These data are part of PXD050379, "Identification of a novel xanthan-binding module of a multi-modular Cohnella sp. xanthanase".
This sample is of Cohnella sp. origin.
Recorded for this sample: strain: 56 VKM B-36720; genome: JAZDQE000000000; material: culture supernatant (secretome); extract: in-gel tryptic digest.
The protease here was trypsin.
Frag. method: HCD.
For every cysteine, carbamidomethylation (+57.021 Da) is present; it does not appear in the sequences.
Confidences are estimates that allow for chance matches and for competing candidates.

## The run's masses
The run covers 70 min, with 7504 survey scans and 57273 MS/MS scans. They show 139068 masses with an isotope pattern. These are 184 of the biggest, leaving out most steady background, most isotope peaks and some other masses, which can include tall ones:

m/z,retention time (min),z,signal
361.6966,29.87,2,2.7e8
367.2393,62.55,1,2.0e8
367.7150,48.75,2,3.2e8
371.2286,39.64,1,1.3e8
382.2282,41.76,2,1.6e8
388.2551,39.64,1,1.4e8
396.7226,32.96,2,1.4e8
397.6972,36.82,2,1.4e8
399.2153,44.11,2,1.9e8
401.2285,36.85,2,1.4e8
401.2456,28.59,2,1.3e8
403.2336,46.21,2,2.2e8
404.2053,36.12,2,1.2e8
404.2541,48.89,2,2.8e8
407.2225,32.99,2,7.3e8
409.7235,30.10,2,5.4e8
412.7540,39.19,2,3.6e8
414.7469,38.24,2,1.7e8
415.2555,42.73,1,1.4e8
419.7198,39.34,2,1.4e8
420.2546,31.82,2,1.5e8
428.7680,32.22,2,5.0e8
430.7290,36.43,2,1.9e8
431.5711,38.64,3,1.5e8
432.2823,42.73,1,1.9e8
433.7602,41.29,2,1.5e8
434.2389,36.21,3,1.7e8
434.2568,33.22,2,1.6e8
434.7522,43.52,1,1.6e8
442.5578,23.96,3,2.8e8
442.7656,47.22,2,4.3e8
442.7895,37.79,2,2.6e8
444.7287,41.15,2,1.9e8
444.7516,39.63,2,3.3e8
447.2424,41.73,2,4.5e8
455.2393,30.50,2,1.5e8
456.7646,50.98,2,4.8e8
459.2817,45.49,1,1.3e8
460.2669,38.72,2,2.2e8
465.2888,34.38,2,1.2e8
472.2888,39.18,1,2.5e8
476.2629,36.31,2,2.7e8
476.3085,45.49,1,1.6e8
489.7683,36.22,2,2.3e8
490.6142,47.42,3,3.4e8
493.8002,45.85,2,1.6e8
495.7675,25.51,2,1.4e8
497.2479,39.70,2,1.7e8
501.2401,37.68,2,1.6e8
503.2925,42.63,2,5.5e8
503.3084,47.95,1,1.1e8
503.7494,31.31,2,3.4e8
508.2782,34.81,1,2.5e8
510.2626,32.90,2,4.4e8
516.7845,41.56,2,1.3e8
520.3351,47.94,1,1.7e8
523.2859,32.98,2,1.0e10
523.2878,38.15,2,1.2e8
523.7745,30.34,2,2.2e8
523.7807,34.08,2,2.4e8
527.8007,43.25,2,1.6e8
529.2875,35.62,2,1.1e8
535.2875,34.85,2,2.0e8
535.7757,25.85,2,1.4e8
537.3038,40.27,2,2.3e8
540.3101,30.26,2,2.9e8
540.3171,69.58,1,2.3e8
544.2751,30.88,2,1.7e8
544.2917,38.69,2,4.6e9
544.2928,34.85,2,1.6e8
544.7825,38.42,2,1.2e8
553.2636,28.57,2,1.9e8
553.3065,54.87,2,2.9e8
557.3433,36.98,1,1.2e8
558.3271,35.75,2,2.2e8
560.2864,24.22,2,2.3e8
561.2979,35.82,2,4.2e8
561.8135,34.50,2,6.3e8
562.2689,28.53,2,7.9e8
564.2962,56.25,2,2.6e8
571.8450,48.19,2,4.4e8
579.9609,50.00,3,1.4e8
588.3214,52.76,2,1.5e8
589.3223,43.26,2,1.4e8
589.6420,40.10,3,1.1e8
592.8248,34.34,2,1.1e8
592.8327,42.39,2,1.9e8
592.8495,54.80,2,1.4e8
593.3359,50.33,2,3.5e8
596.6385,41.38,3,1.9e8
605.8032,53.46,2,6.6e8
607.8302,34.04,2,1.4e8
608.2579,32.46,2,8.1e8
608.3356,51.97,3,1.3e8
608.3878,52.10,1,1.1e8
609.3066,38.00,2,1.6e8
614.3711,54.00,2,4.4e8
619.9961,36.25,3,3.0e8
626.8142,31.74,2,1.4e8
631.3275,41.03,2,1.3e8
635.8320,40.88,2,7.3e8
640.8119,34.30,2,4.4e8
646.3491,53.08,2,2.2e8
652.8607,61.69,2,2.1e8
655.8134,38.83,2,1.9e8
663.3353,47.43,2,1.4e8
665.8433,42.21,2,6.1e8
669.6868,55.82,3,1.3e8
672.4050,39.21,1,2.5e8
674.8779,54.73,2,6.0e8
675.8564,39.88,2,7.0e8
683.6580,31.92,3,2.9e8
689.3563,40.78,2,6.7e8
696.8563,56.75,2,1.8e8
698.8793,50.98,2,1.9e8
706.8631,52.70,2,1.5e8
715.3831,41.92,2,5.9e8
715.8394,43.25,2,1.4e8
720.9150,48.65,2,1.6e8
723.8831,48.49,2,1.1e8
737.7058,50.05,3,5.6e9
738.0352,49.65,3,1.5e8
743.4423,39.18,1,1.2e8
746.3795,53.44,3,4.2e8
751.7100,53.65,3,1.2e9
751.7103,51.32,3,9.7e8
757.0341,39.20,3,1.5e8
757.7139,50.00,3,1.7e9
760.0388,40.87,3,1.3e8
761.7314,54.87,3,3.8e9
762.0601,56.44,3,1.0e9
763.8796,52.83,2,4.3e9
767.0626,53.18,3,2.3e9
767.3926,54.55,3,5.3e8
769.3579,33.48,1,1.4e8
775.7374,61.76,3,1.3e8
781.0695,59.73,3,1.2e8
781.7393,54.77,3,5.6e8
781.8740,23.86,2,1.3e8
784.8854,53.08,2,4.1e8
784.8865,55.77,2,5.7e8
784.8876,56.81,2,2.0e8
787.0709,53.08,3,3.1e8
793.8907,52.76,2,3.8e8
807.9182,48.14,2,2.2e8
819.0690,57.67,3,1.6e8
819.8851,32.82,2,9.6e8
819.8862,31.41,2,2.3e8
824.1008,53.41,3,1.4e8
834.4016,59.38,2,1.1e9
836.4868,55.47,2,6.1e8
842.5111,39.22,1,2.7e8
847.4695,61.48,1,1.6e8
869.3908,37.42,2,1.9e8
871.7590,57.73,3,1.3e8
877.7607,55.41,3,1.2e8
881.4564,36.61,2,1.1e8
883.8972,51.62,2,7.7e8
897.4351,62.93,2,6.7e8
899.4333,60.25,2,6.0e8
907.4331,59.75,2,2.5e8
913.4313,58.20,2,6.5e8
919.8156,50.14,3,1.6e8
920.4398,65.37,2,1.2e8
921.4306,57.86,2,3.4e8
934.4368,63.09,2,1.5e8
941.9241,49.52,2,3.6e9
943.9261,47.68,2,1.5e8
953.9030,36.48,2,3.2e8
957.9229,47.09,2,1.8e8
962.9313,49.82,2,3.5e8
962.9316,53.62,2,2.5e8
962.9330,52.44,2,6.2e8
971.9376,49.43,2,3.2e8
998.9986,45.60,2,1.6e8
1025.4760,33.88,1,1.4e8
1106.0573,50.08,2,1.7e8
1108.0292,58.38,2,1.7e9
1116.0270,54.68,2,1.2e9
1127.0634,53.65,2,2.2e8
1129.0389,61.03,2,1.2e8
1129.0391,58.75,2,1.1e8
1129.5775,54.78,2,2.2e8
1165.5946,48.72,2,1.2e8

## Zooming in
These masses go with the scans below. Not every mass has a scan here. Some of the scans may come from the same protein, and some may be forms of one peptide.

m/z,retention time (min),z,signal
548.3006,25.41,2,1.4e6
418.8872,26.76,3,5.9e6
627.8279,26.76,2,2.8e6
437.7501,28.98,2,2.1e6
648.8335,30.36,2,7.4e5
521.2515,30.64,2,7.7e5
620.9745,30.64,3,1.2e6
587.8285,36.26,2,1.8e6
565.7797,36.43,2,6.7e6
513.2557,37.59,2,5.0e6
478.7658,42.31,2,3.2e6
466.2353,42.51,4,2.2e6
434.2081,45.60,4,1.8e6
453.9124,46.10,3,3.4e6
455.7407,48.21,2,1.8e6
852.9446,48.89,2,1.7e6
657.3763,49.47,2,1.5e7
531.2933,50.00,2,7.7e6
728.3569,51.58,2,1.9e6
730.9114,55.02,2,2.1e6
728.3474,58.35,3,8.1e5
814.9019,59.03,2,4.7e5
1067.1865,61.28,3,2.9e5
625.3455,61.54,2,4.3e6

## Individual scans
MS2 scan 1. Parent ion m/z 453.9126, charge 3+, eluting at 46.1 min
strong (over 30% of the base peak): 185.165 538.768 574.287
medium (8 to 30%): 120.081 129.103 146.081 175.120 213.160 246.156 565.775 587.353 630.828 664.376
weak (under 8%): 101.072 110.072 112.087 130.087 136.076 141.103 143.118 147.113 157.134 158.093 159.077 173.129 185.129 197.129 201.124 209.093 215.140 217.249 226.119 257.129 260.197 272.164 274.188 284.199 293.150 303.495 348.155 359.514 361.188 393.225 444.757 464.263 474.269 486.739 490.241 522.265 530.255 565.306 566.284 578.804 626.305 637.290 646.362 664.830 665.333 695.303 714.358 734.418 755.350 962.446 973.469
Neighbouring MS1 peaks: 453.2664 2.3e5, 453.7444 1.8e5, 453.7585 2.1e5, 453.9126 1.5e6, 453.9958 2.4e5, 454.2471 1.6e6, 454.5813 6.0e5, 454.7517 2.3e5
Top hit: VIAPWRDEAFR, probability 80%; or VLAPWRDEAFR, probability 20%
I/L variants: identical fragment masses.
Explained peaks under the best match:
immonium R-NH3 112.09
immonium F 120.08
int(IA-CO) 157.13
y(1)-NH3 158.09
y(1) 175.12
int(IA) 185.13
a(2) 185.17
b(2) 213.16
b(3) 284.20
int(EAF) 348.16
y(8)(3+) 359.51
y(3) 393.23
y(7)(2+) 490.24
y(4) 522.27
y(8)-NH3(2+) 530.26
y(8)(2+) 538.77
y(9)-NH3(2+) 565.78
y(9)(2+) 574.29
y(10)(2+) 630.83
y(5) 637.29
int(PWRDEA) 755.35
y(7)-NH3 962.45

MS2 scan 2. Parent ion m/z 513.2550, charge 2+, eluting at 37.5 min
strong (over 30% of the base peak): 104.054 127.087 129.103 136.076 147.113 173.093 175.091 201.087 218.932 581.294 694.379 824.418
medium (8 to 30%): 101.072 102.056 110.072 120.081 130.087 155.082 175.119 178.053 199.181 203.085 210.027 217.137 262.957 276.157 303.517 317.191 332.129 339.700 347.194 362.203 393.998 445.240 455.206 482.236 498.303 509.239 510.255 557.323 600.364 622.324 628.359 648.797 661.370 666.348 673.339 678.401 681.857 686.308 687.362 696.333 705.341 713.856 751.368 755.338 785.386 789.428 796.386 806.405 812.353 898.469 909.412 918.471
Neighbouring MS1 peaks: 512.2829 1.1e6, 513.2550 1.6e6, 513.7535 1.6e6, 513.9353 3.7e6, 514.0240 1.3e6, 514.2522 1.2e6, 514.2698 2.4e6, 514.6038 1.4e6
Top hit: AEMIAYAEK, probability 99%
Explained peaks:
immonium E 102.06
immonium M 104.05
y(1)-H2O 129.10
y(1)-NH3 130.09
immonium Y 136.08
y(1) 147.11
a(2) 173.09
b(2) 201.09
y(2) 276.16
b(3) 332.13
y(3) 347.19
y(4) 510.26
y(5) 581.29
y(6) 694.38

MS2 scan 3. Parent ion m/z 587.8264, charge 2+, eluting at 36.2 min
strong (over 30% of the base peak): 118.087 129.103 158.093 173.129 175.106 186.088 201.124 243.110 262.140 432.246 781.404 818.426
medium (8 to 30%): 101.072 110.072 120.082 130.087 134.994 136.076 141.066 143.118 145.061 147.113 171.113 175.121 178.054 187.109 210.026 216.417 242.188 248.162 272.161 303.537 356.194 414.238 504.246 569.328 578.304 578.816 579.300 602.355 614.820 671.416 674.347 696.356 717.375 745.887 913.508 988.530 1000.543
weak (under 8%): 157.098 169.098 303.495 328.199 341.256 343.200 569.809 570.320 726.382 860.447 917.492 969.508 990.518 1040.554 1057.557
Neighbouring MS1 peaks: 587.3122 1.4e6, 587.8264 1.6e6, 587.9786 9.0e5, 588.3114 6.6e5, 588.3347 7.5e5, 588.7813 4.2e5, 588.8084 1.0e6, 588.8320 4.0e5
Top hit: LKVSSGVNGASGV, probability 99%
Explained peaks:
y(1) 118.09
y(2)-H2O 157.10
y(2) 175.11
b(2) 242.19
y(3) 262.14
b(3) 341.26
y(6) 504.25
p-H2O(2+) 578.82
p-NH3(2+) 579.30
b(7) 671.42
b(10) 913.51
b(11) 1000.54
b(12)-NH3 1040.55
b(12) 1057.56

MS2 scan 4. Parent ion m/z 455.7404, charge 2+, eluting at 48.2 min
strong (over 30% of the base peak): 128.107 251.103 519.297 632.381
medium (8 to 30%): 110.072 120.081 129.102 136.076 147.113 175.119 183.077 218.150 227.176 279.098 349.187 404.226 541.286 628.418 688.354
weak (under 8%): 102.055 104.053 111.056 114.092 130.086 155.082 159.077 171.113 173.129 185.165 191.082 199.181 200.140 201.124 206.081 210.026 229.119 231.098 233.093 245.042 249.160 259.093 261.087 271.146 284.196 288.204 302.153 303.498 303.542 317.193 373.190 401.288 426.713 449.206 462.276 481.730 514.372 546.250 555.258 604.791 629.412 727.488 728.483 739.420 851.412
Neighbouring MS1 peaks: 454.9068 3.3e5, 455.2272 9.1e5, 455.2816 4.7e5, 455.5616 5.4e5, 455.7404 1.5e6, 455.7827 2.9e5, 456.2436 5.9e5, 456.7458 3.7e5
Top hit: DYLGIMAK, probability 99%
Explained peaks:
immonium M 104.05
y(1)-H2O 129.10
y(1)-NH3 130.09
immonium Y 136.08
y(1) 147.11
int(LG) 171.11
y(2)-H2O 200.14
y(2)-NH3 201.12
y(2) 218.15
a(2) 251.10
b(2)-H2O 261.09
b(2) 279.10
int(LGI) 284.20
int(GIM) 302.15
y(3) 349.19
int(GIMA) 373.19
b(4) 449.21
y(4) 462.28
y(5) 519.30
y(6) 632.38

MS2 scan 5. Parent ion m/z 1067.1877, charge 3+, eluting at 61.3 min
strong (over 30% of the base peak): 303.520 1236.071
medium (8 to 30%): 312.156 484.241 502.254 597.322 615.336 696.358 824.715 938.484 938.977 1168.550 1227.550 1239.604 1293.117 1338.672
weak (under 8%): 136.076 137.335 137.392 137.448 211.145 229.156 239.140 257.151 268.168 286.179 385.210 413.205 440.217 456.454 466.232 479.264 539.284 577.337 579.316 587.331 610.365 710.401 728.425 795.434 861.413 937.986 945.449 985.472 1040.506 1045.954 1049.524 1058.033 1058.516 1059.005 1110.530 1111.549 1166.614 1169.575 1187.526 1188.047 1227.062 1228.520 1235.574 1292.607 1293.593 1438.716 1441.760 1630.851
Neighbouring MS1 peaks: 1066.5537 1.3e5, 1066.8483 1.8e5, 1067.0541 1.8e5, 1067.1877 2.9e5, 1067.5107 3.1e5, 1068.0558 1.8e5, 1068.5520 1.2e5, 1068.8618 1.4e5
Top hit: DTITALLPPVSPTYQDNFDQMEKDFNAK as its M+1 isotope, probability 90%
Explained peaks:
immonium Y 136.08
int(LP) 211.15
int(ITA-H2O) 268.17
int(ITA) 286.18
b(3)-H2O 312.16
int(VSPT) 385.21
b(4)-H2O 413.21
y(4) 479.26
b(5)-H2O 484.24
b(5) 502.25
int(PPVSPT) 579.32
b(6)-H2O 597.32
b(6) 615.34
b(7)-H2O 710.40
b(7) 728.43
y(17)(2+) 1045.95
y(9) 1110.53
y(20)(2+) 1187.53
y(21)-H2O(2+) 1227.06
y(21)-NH3(2+) 1227.55
y(21)(2+) 1236.07
y(22)(2+) 1292.61
y(22)(2+)+i 1293.12

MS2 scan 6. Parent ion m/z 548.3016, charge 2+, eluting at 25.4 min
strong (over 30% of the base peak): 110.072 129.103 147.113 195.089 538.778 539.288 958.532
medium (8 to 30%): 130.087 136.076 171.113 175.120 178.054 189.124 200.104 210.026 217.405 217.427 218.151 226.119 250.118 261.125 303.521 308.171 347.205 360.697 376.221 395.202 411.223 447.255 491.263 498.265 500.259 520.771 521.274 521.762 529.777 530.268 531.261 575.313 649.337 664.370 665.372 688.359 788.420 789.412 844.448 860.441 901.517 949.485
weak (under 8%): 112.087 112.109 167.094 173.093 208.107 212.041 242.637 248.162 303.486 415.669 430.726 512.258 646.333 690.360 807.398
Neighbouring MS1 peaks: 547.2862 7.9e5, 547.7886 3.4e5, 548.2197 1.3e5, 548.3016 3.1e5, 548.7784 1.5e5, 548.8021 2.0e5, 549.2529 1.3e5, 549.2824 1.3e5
Top hit: HGINVQASAAK, probability 99%
Explained peaks:
immonium H 110.07
y(1)-H2O 129.10
y(1)-NH3 130.09
y(1) 147.11
a(2) 167.09
int(GI) 171.11
b(2) 195.09
int(QA) 200.10
y(2) 218.15
b(3) 308.17
b(7)(2+) 360.70
y(4) 376.22
b(8)-H2O(2+) 395.20
b(9)-H2O(2+) 430.73
y(5) 447.26
b(5) 521.27
p-H2O(2+) 539.29
y(6) 575.31
b(6) 649.34
y(8) 788.42
b(8)-H2O 789.41
b(8) 807.40
b(9)-H2O 860.44
y(9) 901.52
b(10) 949.49
y(10) 958.53

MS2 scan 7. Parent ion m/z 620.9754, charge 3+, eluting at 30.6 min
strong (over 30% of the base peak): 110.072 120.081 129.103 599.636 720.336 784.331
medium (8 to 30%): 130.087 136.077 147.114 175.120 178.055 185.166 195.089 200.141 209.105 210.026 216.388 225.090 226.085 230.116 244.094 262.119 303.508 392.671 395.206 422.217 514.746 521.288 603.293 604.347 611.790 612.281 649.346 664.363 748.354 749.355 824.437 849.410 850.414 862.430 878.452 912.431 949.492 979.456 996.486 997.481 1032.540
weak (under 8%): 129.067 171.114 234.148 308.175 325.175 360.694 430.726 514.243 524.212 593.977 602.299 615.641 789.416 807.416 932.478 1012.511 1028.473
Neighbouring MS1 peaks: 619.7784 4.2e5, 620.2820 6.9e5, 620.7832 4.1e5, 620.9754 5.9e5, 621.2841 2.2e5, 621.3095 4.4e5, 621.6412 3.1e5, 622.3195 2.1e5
Relative to scan 6, the neutral mass is about 765.32 Da heavier. Shared peaks include that scan's b(2), b(3), b(5), b(6), b(7)(2+), b(8) and b(10). Moved by the same mass: that scan's y(1) to 912.43 (y(7) here).
Top hit: HGINVQASAAKPYSM[+15.9949]DR, probability 99%
Explained peaks:
immonium H 110.07
immonium Y 136.08
y(1) 175.12
b(2) 195.09
int(ASA) 230.12
b(3) 308.18
b(6)(2+) 325.18
b(7)(2+) 360.69
y(6)(2+) 392.67
b(8)-H2O(2+) 395.21
b(4) 422.22
b(9)-H2O(2+) 430.73
b(5) 521.29
y(4) 524.21
b(6) 649.35
y(6)-CH4SO 720.34
y(6) 784.33
b(8) 807.42
y(16)(2+) 862.43
b(9) 878.45
y(7) 912.43
b(10) 949.49

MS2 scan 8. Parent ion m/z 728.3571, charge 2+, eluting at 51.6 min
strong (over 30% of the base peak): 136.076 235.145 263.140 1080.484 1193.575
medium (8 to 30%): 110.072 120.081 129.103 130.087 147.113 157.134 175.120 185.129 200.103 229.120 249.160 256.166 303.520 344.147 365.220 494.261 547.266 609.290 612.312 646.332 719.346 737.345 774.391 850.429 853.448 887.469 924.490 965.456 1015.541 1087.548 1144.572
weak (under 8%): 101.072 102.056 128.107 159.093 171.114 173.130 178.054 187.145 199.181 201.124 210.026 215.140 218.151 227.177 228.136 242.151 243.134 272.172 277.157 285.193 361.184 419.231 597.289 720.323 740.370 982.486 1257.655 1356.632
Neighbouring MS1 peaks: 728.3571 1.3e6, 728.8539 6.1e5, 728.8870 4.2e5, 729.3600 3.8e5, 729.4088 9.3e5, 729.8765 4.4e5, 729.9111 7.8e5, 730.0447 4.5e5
Top hit: VYIDDLQDEFAK, probability 99%
Explained peaks:
immonium Q 101.07
immonium E 102.06
immonium F 120.08
y(1)-H2O 129.10
y(1)-NH3 130.09
immonium Y 136.08
y(1) 147.11
y(2)-NH3 201.12
y(2) 218.15
int(ID) 229.12
a(2) 235.15
int(LQ) 242.15
int(YI-CO) 249.16
b(2) 263.14
int(YI) 277.16
int(IDD) 344.15
y(3) 365.22
y(4) 494.26
y(10)(2+) 597.29
y(5) 609.29
p-H2O(2+) 719.35
y(6)-NH3 720.32
y(6) 737.35
y(7) 850.43
y(8) 965.46
y(9) 1080.48
y(10) 1193.58
y(11) 1356.63
Looks chimeric with: AGAIEQLQVWGER (2+, m/z 728.89): y(1) 175.12, b(3) 200.10, y(3) 361.18, y(4) 547.27, y(5) 646.33, y(6) 774.39, y(7) 887.47, y(9) 1144.57, y(10) 1257.66

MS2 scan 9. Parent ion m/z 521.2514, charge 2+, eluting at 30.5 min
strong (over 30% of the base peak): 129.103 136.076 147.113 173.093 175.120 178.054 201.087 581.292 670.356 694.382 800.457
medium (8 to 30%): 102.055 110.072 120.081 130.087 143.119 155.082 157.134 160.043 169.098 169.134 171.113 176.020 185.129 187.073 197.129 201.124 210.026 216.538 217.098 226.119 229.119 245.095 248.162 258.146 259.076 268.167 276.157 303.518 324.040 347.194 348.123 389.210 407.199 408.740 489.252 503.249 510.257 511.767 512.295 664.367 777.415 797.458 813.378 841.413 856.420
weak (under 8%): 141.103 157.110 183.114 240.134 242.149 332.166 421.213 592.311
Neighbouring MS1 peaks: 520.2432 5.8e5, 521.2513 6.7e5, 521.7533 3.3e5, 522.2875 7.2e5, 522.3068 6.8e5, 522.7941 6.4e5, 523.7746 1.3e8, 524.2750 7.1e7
Compared with scan 2, this peptide measures about 15.99 Da heavier. Shared peaks include scan 2's b(2), y(1), y(2), y(3), y(4), y(5) and y(6). Moved by the same mass: that scan's b(3) to 348.12.
Top hit: AEM[+15.9949]IAYAEK, probability 99%
Explained peaks:
immonium E 102.06
y(1)-H2O 129.10
y(1)-NH3 130.09
immonium Y 136.08
y(1) 147.11
a(2) 173.09
b(2) 201.09
y(2)-H2O 258.15
y(2) 276.16
int(M[+15.9949]IA) 332.17
y(3) 347.19
b(3) 348.12
y(7)-CH4SO(2+) 389.21
y(7)(2+) 421.21
p-CH4SO(2+) 489.25
y(4) 510.26
y(5) 581.29
y(6) 694.38
y(7)-CH4SO 777.42
y(7) 841.41

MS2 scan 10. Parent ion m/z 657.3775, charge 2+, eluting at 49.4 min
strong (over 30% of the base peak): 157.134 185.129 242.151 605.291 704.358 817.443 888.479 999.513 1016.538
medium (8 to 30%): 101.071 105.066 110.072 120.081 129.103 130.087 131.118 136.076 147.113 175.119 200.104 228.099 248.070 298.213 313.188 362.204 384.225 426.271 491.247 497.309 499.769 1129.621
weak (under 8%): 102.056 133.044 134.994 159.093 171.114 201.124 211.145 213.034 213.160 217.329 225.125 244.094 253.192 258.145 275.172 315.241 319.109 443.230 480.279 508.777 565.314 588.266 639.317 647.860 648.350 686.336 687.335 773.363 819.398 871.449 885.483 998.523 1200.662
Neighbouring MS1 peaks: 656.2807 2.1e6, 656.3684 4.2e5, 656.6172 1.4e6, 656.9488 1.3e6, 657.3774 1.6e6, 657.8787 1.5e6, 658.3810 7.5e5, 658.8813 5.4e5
Top hit: LAIQALVNESQK, probability 99%
Explained peaks:
immonium Q 101.07
immonium E 102.06
y(1)-H2O 129.10
y(1)-NH3 130.09
y(1) 147.11
a(2) 157.13
b(2) 185.13
int(QA) 200.10
int(LV) 213.16
int(IQ) 242.15
int(NE) 244.09
y(2)-NH3 258.15
y(2) 275.17
b(3) 298.21
int(AIQ) 313.19
y(3) 362.20
int(AIQA) 384.23
b(4) 426.27
b(5)-NH3 480.28
y(4) 491.25
b(5) 497.31
y(9)-H2O(2+) 499.77
y(9)(2+) 508.78
y(10)(2+) 565.31
y(5)-NH3 588.27
y(5) 605.29
y(6)-NH3 687.34
y(6) 704.36
y(7) 817.44
y(8)-NH3 871.45
y(8) 888.48
y(9)-H2O 998.52
y(9)-NH3 999.51
y(9) 1016.54
y(10) 1129.62
y(11) 1200.66

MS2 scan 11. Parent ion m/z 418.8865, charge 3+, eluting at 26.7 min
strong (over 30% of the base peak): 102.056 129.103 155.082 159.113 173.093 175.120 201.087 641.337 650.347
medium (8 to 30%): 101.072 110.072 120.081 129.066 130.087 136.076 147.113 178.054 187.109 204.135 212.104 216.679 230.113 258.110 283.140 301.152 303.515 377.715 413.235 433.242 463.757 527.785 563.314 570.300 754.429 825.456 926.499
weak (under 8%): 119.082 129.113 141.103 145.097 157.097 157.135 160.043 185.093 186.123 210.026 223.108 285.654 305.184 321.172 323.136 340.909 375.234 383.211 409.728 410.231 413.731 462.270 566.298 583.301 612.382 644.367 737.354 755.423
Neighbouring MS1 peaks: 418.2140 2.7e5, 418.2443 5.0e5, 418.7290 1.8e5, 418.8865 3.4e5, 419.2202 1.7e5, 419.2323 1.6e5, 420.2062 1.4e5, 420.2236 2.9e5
Top hit: AEGATAIAHGATGK, probability 99%
Explained peaks:
int(GA-CO) 101.07
immonium E 102.06
immonium H 110.07
int(GA) 129.07
y(1)-H2O 129.10
y(1)-NH3 130.09
y(1) 147.11
a(2) 173.09
y(2)-H2O 186.12
y(2)-NH3 187.11
b(2) 201.09
y(2) 204.14
a(3) 230.11
b(3) 258.11
y(6)(2+) 285.65
int(GATA) 301.15
y(3) 305.18
y(7)(2+) 321.17
y(8)(2+) 377.72
y(9)(2+) 413.24
y(5) 433.24
y(10)(2+) 463.76
y(12)(2+) 527.79
y(6) 570.30
y(13)-H2O(2+) 583.30
y(7) 641.34
y(8) 754.43
y(9) 825.46
y(10) 926.50

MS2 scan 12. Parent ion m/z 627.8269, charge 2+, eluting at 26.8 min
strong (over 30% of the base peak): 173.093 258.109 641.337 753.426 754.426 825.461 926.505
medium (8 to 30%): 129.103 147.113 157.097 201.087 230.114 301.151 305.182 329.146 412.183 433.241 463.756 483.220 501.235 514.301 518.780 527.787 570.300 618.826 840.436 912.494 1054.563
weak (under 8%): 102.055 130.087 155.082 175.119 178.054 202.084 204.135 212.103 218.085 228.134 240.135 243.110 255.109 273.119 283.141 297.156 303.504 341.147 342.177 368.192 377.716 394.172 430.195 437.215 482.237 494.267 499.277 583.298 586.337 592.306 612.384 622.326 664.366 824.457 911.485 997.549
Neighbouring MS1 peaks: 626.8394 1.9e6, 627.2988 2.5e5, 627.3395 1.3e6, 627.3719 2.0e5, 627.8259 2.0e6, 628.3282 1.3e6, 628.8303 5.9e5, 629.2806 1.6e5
The same neutral mass as scan 11, at another charge and at about the same time. The peaks in common include that scan's y(6), y(7), y(8), y(8)(2+), y(9), y(10), y(10)(2+) and y(12)(2+).
Top hit: AEGATAIAHGATGK, probability 99%
Explained peaks:
immonium E 102.06
y(1)-H2O 129.10
y(1)-NH3 130.09
y(1) 147.11
a(2) 173.09
b(2) 201.09
y(2) 204.14
a(3) 230.11
b(3) 258.11
a(4) 301.15
y(3) 305.18
b(4) 329.15
y(8)(2+) 377.72
b(5)-H2O 412.18
b(5) 430.20
y(5) 433.24
y(10)(2+) 463.76
b(6)-H2O 483.22
y(11)(2+) 499.28
b(6) 501.24
y(12)-H2O(2+) 518.78
y(12)(2+) 527.79
y(6) 570.30
y(13)-H2O(2+) 583.30
y(13)(2+) 592.31
p-H2O(2+) 618.83
y(7) 641.34
y(8) 754.43
y(9) 825.46
y(10) 926.51
y(11) 997.55
y(12) 1054.56

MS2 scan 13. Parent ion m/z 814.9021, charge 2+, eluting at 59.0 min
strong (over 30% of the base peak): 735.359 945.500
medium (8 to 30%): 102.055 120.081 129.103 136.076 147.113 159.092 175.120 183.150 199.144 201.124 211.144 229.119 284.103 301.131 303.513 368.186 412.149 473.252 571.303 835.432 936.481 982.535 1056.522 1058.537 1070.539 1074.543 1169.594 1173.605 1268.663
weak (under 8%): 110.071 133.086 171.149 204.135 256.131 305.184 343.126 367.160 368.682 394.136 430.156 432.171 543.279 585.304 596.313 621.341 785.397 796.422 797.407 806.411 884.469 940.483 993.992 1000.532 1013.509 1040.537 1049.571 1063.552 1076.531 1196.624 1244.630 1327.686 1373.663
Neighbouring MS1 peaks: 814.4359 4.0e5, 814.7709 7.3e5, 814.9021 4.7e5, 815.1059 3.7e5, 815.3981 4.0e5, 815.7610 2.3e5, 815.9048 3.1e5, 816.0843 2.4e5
Top hit: WNMFLTGQTMITGK as its M+1 isotope, probability 99%
Explained peaks:
immonium F 120.08
y(1)-H2O 129.10
y(1) 147.11
immonium W 159.09
y(2) 204.14
b(2)-NH3 284.10
b(2) 301.13
y(3) 305.18
b(3) 432.17
y(8) 835.43
y(9) 936.48
y(10) 1049.57
y(11) 1196.62
y(12) 1327.69

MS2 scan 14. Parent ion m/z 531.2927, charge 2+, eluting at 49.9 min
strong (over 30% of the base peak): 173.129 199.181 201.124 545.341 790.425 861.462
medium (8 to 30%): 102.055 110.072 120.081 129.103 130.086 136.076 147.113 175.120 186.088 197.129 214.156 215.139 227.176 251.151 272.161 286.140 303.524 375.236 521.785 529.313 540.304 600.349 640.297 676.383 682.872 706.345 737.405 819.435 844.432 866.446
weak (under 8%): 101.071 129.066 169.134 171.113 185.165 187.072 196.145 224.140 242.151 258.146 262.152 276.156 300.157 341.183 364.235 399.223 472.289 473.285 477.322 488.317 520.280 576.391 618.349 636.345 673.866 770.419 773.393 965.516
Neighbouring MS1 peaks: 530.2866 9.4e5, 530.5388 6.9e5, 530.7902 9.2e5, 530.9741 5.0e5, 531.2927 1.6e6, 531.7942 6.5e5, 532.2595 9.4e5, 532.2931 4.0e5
Top hit: SLANMGLLSR, probability 99%
Explained peaks:
int(GL) 171.11
a(2) 173.13
y(1) 175.12
int(AN) 186.09
int(LL-CO) 199.18
b(2) 201.12
int(LL) 227.18
y(2) 262.15
b(3) 272.16
y(3) 375.24
y(4) 488.32
y(5) 545.34
y(6) 676.38
y(7)-NH3 773.39
y(7) 790.43
y(8)-NH3 844.43
y(8) 861.46

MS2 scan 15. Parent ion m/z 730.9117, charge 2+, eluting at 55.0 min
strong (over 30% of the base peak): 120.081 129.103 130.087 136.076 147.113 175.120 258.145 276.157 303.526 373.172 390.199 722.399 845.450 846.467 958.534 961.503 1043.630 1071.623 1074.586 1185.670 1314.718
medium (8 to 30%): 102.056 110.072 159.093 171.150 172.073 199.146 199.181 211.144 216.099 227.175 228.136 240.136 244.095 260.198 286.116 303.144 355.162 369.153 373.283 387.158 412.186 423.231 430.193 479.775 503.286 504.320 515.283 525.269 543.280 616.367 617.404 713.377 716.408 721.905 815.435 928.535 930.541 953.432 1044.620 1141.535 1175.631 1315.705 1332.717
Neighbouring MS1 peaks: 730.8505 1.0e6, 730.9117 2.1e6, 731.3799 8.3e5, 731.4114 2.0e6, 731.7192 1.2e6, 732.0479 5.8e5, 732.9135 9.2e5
Top hit: unidentified

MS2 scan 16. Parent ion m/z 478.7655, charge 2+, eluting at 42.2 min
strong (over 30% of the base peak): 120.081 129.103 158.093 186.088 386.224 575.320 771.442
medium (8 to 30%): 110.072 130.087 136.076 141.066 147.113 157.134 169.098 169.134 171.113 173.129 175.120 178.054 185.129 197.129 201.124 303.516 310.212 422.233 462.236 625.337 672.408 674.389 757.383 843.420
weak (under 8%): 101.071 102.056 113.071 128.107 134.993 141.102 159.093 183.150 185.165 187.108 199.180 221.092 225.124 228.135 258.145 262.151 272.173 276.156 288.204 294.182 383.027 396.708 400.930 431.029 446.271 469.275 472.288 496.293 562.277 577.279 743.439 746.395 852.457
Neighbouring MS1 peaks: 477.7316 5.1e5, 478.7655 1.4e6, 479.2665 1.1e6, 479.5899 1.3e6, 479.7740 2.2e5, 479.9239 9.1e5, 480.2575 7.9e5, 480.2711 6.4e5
Top hit: NAPVIWEK, probability 99%
Explained peaks:
immonium E 102.06
y(1)-H2O 129.10
y(1)-NH3 130.09
int(AP-CO) 141.10
y(1) 147.11
a(2) 158.09
immonium W 159.09
int(AP) 169.10
int(PV-CO) 169.13
b(2) 186.09
int(PV) 197.13
y(2)-H2O 258.15
y(2) 276.16
int(PVI) 310.21
y(6)(2+) 386.22
y(3) 462.24
int(PVIW) 496.29
y(4) 575.32
int(PVIWE) 625.34
y(5) 674.39
y(6) 771.44

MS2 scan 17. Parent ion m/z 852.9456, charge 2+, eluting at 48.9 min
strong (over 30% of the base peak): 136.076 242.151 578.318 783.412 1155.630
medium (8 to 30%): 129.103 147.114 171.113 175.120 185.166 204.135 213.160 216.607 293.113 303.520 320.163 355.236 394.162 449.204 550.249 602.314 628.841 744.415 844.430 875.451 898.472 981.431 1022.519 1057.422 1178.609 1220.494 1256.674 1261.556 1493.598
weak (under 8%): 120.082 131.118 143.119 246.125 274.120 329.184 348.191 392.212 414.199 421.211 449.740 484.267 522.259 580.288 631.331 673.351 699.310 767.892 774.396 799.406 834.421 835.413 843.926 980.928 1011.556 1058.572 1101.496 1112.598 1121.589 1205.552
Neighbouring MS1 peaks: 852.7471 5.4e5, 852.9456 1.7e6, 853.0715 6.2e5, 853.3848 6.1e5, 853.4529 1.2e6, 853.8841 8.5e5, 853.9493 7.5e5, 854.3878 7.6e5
Top hit: GVYETPGGSILFTAHR, probability 99%
Explained peaks:
immonium F 120.08
a(2) 129.10
immonium Y 136.08
y(1) 175.12
b(3) 320.16
int(YET) 394.16
a(4) 421.21
b(4) 449.20
y(4) 484.27
a(5) 522.26
b(5) 550.25
y(11)(2+) 578.32
y(12)(2+) 628.84
y(5) 631.33
y(6) 744.42
p-H2O(2+) 843.93
p-NH3(2+) 844.43
y(10) 1058.57
y(11) 1155.63
y(12) 1256.67

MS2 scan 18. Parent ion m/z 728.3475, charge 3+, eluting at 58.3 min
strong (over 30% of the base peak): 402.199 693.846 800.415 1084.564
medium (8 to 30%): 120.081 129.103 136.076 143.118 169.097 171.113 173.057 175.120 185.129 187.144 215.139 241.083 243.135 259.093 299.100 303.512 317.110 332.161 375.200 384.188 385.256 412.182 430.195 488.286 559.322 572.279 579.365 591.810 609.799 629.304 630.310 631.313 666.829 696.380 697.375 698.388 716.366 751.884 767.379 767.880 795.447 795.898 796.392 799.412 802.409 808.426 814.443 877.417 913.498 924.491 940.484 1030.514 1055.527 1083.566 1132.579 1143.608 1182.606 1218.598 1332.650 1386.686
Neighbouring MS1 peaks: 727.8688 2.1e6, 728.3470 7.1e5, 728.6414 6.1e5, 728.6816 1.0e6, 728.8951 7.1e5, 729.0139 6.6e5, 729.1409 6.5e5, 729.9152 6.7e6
Top hit: N[+0.9840]GSGLYGFPAYMEVHALGGNK, probability 98%
Explained peaks:
immonium F 120.08
y(1)-H2O 129.10
immonium Y 136.08
b(2) 173.06
b(4)-H2O 299.10
b(4) 317.11
int(PAY) 332.16
y(4) 375.20
a(5) 402.20
b(5)-H2O 412.18
b(5) 430.20
y(5) 488.29
y(6) 559.32
y(11)(2+) 609.80
y(13)(2+) 693.85
y(7) 696.38
y(14)(2+) 767.38
y(14)(2+)+i 767.88
y(8) 795.45
y(15)(2+) 795.90
y(16)(2+) 877.42
y(9) 924.49
y(10) 1055.53
y(11) 1218.60
y(13) 1386.69

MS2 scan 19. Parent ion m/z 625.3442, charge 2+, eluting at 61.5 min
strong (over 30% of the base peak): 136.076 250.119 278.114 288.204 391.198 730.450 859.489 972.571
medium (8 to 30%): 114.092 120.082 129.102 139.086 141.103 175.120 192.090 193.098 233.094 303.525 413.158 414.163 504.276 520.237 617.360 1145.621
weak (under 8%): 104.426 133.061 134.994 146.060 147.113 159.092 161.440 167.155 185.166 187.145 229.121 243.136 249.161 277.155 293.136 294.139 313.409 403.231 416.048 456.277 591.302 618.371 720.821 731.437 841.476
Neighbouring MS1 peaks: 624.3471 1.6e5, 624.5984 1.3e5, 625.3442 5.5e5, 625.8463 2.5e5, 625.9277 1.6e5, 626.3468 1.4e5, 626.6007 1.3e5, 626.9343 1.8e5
Top hit: NYLELLTDLR, probability 99%
Explained peaks:
immonium Y 136.08
y(1) 175.12
int(DL) 229.12
int(LE) 243.14
int(YL-CO) 249.16
a(2) 250.12
int(YL) 277.16
b(2) 278.11
y(2) 288.20
b(3) 391.20
y(3) 403.23
y(4) 504.28
b(4) 520.24
y(5) 617.36
y(6) 730.45
y(7)-H2O 841.48
y(7) 859.49
y(8) 972.57

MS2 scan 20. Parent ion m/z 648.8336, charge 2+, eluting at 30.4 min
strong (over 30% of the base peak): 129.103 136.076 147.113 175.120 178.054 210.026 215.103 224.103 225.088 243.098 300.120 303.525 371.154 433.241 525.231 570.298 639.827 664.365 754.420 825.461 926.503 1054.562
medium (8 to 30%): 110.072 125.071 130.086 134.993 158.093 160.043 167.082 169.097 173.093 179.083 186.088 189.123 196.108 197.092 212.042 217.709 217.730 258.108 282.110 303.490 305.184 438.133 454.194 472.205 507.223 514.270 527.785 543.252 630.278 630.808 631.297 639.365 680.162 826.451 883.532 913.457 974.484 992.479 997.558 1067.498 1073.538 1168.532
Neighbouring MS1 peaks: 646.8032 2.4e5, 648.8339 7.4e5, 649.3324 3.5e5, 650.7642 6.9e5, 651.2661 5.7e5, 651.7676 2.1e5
Compared with scan 12, the neutral mass is about 42.01 Da heavier. Shared peaks include that scan's y(5), y(6), y(8), y(9), y(10), y(11), y(12) and y(12)(2+). Shifted by that mass: that scan's b(2) to 243.10, b(3) to 300.12, b(4) to 371.15, b(5) to 472.21.
Top hit: [+42.0106]-AEGATAIAHGATGK, probability 75%
Explained peaks:
immonium H 110.07
y(1)-H2O 129.10
y(1)-NH3 130.09
y(1) 147.11
int(AT) 173.09
a(2) 215.10
b(2)-H2O 225.09
b(2) 243.10
int(EGA) 258.11
b(3)-H2O 282.11
b(3) 300.12
y(3) 305.18
b(4) 371.15
y(5) 433.24
b(5)-H2O 454.19
b(5) 472.21
b(6)-H2O 525.23
y(12)(2+) 527.79
y(6) 570.30
p-H2O(2+) 639.83
y(8) 754.42
y(9) 825.46
y(10) 926.50
b(11) 992.48
y(11) 997.56
y(12) 1054.56

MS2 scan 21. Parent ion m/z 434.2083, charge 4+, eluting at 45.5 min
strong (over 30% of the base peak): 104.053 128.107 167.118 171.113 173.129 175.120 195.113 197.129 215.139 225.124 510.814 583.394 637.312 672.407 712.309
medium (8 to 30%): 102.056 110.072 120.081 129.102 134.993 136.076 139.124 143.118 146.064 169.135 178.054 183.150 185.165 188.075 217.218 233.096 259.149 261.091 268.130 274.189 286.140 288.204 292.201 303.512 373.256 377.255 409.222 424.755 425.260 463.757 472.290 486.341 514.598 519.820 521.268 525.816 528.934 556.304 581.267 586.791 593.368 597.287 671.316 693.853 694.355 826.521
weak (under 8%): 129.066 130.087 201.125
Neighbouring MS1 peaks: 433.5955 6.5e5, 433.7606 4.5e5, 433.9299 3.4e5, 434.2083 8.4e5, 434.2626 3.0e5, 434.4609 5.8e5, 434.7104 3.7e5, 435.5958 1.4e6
Top hit: MESLTMDRDVMHLR, probability 99%
Explained peaks:
immonium E 102.06
immonium M 104.05
immonium H 110.07
y(1) 175.12
a(2) 233.10
b(2) 261.09
y(2) 288.20
y(3) 425.26
y(7)(2+) 463.76
y(8)(2+) 521.27
y(4) 556.30
y(9)(2+) 586.79
y(10)(2+) 637.31
y(11)(2+) 693.85

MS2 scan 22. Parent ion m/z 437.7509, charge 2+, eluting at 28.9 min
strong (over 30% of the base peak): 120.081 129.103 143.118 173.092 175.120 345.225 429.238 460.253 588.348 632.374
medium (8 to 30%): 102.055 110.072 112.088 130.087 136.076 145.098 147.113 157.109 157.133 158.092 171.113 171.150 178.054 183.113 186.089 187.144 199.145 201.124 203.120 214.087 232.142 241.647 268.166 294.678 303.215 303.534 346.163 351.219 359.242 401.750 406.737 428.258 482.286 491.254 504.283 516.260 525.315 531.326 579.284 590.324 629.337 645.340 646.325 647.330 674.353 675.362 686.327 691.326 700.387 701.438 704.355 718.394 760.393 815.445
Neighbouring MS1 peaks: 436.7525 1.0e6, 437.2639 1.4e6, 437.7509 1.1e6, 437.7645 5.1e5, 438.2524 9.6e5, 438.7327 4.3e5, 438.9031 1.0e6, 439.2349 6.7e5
Top hit: RMVEIAR, probability 65%
Explained peaks:
immonium E 102.06
immonium R-NH3 112.09
y(1)-H2O 157.11
y(1)-NH3 158.09
y(1) 175.12
y(3) 359.24
p-NH3(2+) 429.24
b(4) 516.26
b(6) 700.39
y(6) 718.39

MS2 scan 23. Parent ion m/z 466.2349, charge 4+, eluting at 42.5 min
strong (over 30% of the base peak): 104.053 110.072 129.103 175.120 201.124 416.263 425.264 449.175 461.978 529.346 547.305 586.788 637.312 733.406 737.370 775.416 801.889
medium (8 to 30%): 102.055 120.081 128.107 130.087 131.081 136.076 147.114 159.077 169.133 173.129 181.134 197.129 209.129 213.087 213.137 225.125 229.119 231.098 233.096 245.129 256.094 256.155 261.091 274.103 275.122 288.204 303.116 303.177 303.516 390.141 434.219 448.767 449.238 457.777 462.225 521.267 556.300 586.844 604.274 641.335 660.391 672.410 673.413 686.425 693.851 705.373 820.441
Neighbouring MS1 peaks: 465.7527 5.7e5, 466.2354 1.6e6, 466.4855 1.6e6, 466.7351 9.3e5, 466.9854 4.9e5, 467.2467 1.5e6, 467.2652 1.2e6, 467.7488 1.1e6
Against scan 21, this peptide measures about 128.11 Da heavier. Recurring here: scan 21's y(1), y(2), y(3), y(4), y(8)(2+), y(9)(2+), y(10)(2+) and y(11)(2+).
Top hit: KMESLTMDRDVMHLR, probability 99%
Explained peaks:
immonium E 102.06
immonium M 104.05
immonium H 110.07
y(1) 175.12
y(3)(2+) 213.14
y(2) 288.20
y(3) 425.26
p-NH3(4+) 461.98
p-NH3(4+)+i 462.23
y(8)(2+) 521.27
y(4) 556.30
y(9)(2+) 586.79
b(10)(2+) 604.27
y(10)(2+) 637.31
y(11)(2+) 693.85
y(12)(2+) 737.37
y(13)(2+) 801.89

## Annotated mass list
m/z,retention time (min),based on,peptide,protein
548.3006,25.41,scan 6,HGINVQASAAK,argG
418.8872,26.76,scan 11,AEGATAIAHGATGK,argG
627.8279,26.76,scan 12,AEGATAIAHGATGK,argG
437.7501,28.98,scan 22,RMVEIAR (uncertain),"argG, if the peptide is right"
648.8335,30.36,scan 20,[+42.0106]-AEGATAIAHGATGK (uncertain),"argG, if the peptide is right"
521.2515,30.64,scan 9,AEM[+15.9949]IAYAEK,argG
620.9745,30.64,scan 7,HGINVQASAAKPYSM[+15.9949]DR,argG
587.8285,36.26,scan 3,LKVSSGVNGASGV,argG
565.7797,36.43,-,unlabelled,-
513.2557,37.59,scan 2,AEMIAYAEK,argG
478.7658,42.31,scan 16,NAPVIWEK,uxaC
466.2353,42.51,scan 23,KMESLTMDRDVMHLR,argG
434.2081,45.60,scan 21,MESLTMDRDVMHLR,argG
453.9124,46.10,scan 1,VIAPWRDEAFR (I or L uncertain),argG
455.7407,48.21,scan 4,DYLGIMAK,Extracellular solute-binding protein (A0ABT6TP85)
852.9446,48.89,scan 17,GVYETPGGSILFTAHR,argG
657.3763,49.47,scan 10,LAIQALVNESQK,argG
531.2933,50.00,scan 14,SLANMGLLSR,uxaC
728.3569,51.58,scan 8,VYIDDLQDEFAK,argG
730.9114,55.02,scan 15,unlabelled,-
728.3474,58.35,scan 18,N[+0.9840]GSGLYGFPAYMEVHALGGNK,Extracellular solute-binding protein (A0ABT6TP85)
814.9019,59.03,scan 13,WNMFLTGQTMITGK as its M+1 isotope,Extracellular solute-binding protein (A0ABT6TP85)
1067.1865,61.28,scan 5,DTITALLPPVSPTYQDNFDQMEKDFNAK as its M+1 isotope,Extracellular solute-binding protein (A0ABT6TP85)
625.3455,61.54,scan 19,NYLELLTDLR,Extracellular solute-binding protein (A0ABT6TP85)

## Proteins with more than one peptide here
- Scans 1, 2, 3, 6, 7, 8, 9, 10, 11, 12, 17, 21 and 23: 11 peptides of Argininosuccinate synthase (argG, A0ABT6TX54, Cohnella hashimotonis). These scans cover residues 59-70, 108-121, 141-151, 158-183, 279-309, 331-342 and 400-412 of its 412 residues. Scans 20 and 22 may belong here too.
- Scans 4, 5, 13, 18 and 19: 5 peptides of Extracellular solute-binding protein (KB449_27180, A0ABT6TP85, Cohnella hashimotonis). These scans cover residues 56-83, 157-177, 231-238, 258-267 and 288-301 of its 487 residues.
- Scans 14 and 16: 2 peptides of Uronate isomerase (uxaC, A0ABT6TUR9, Cohnella hashimotonis). These scans cover residues 124-131 and 397-406 of its 484 residues.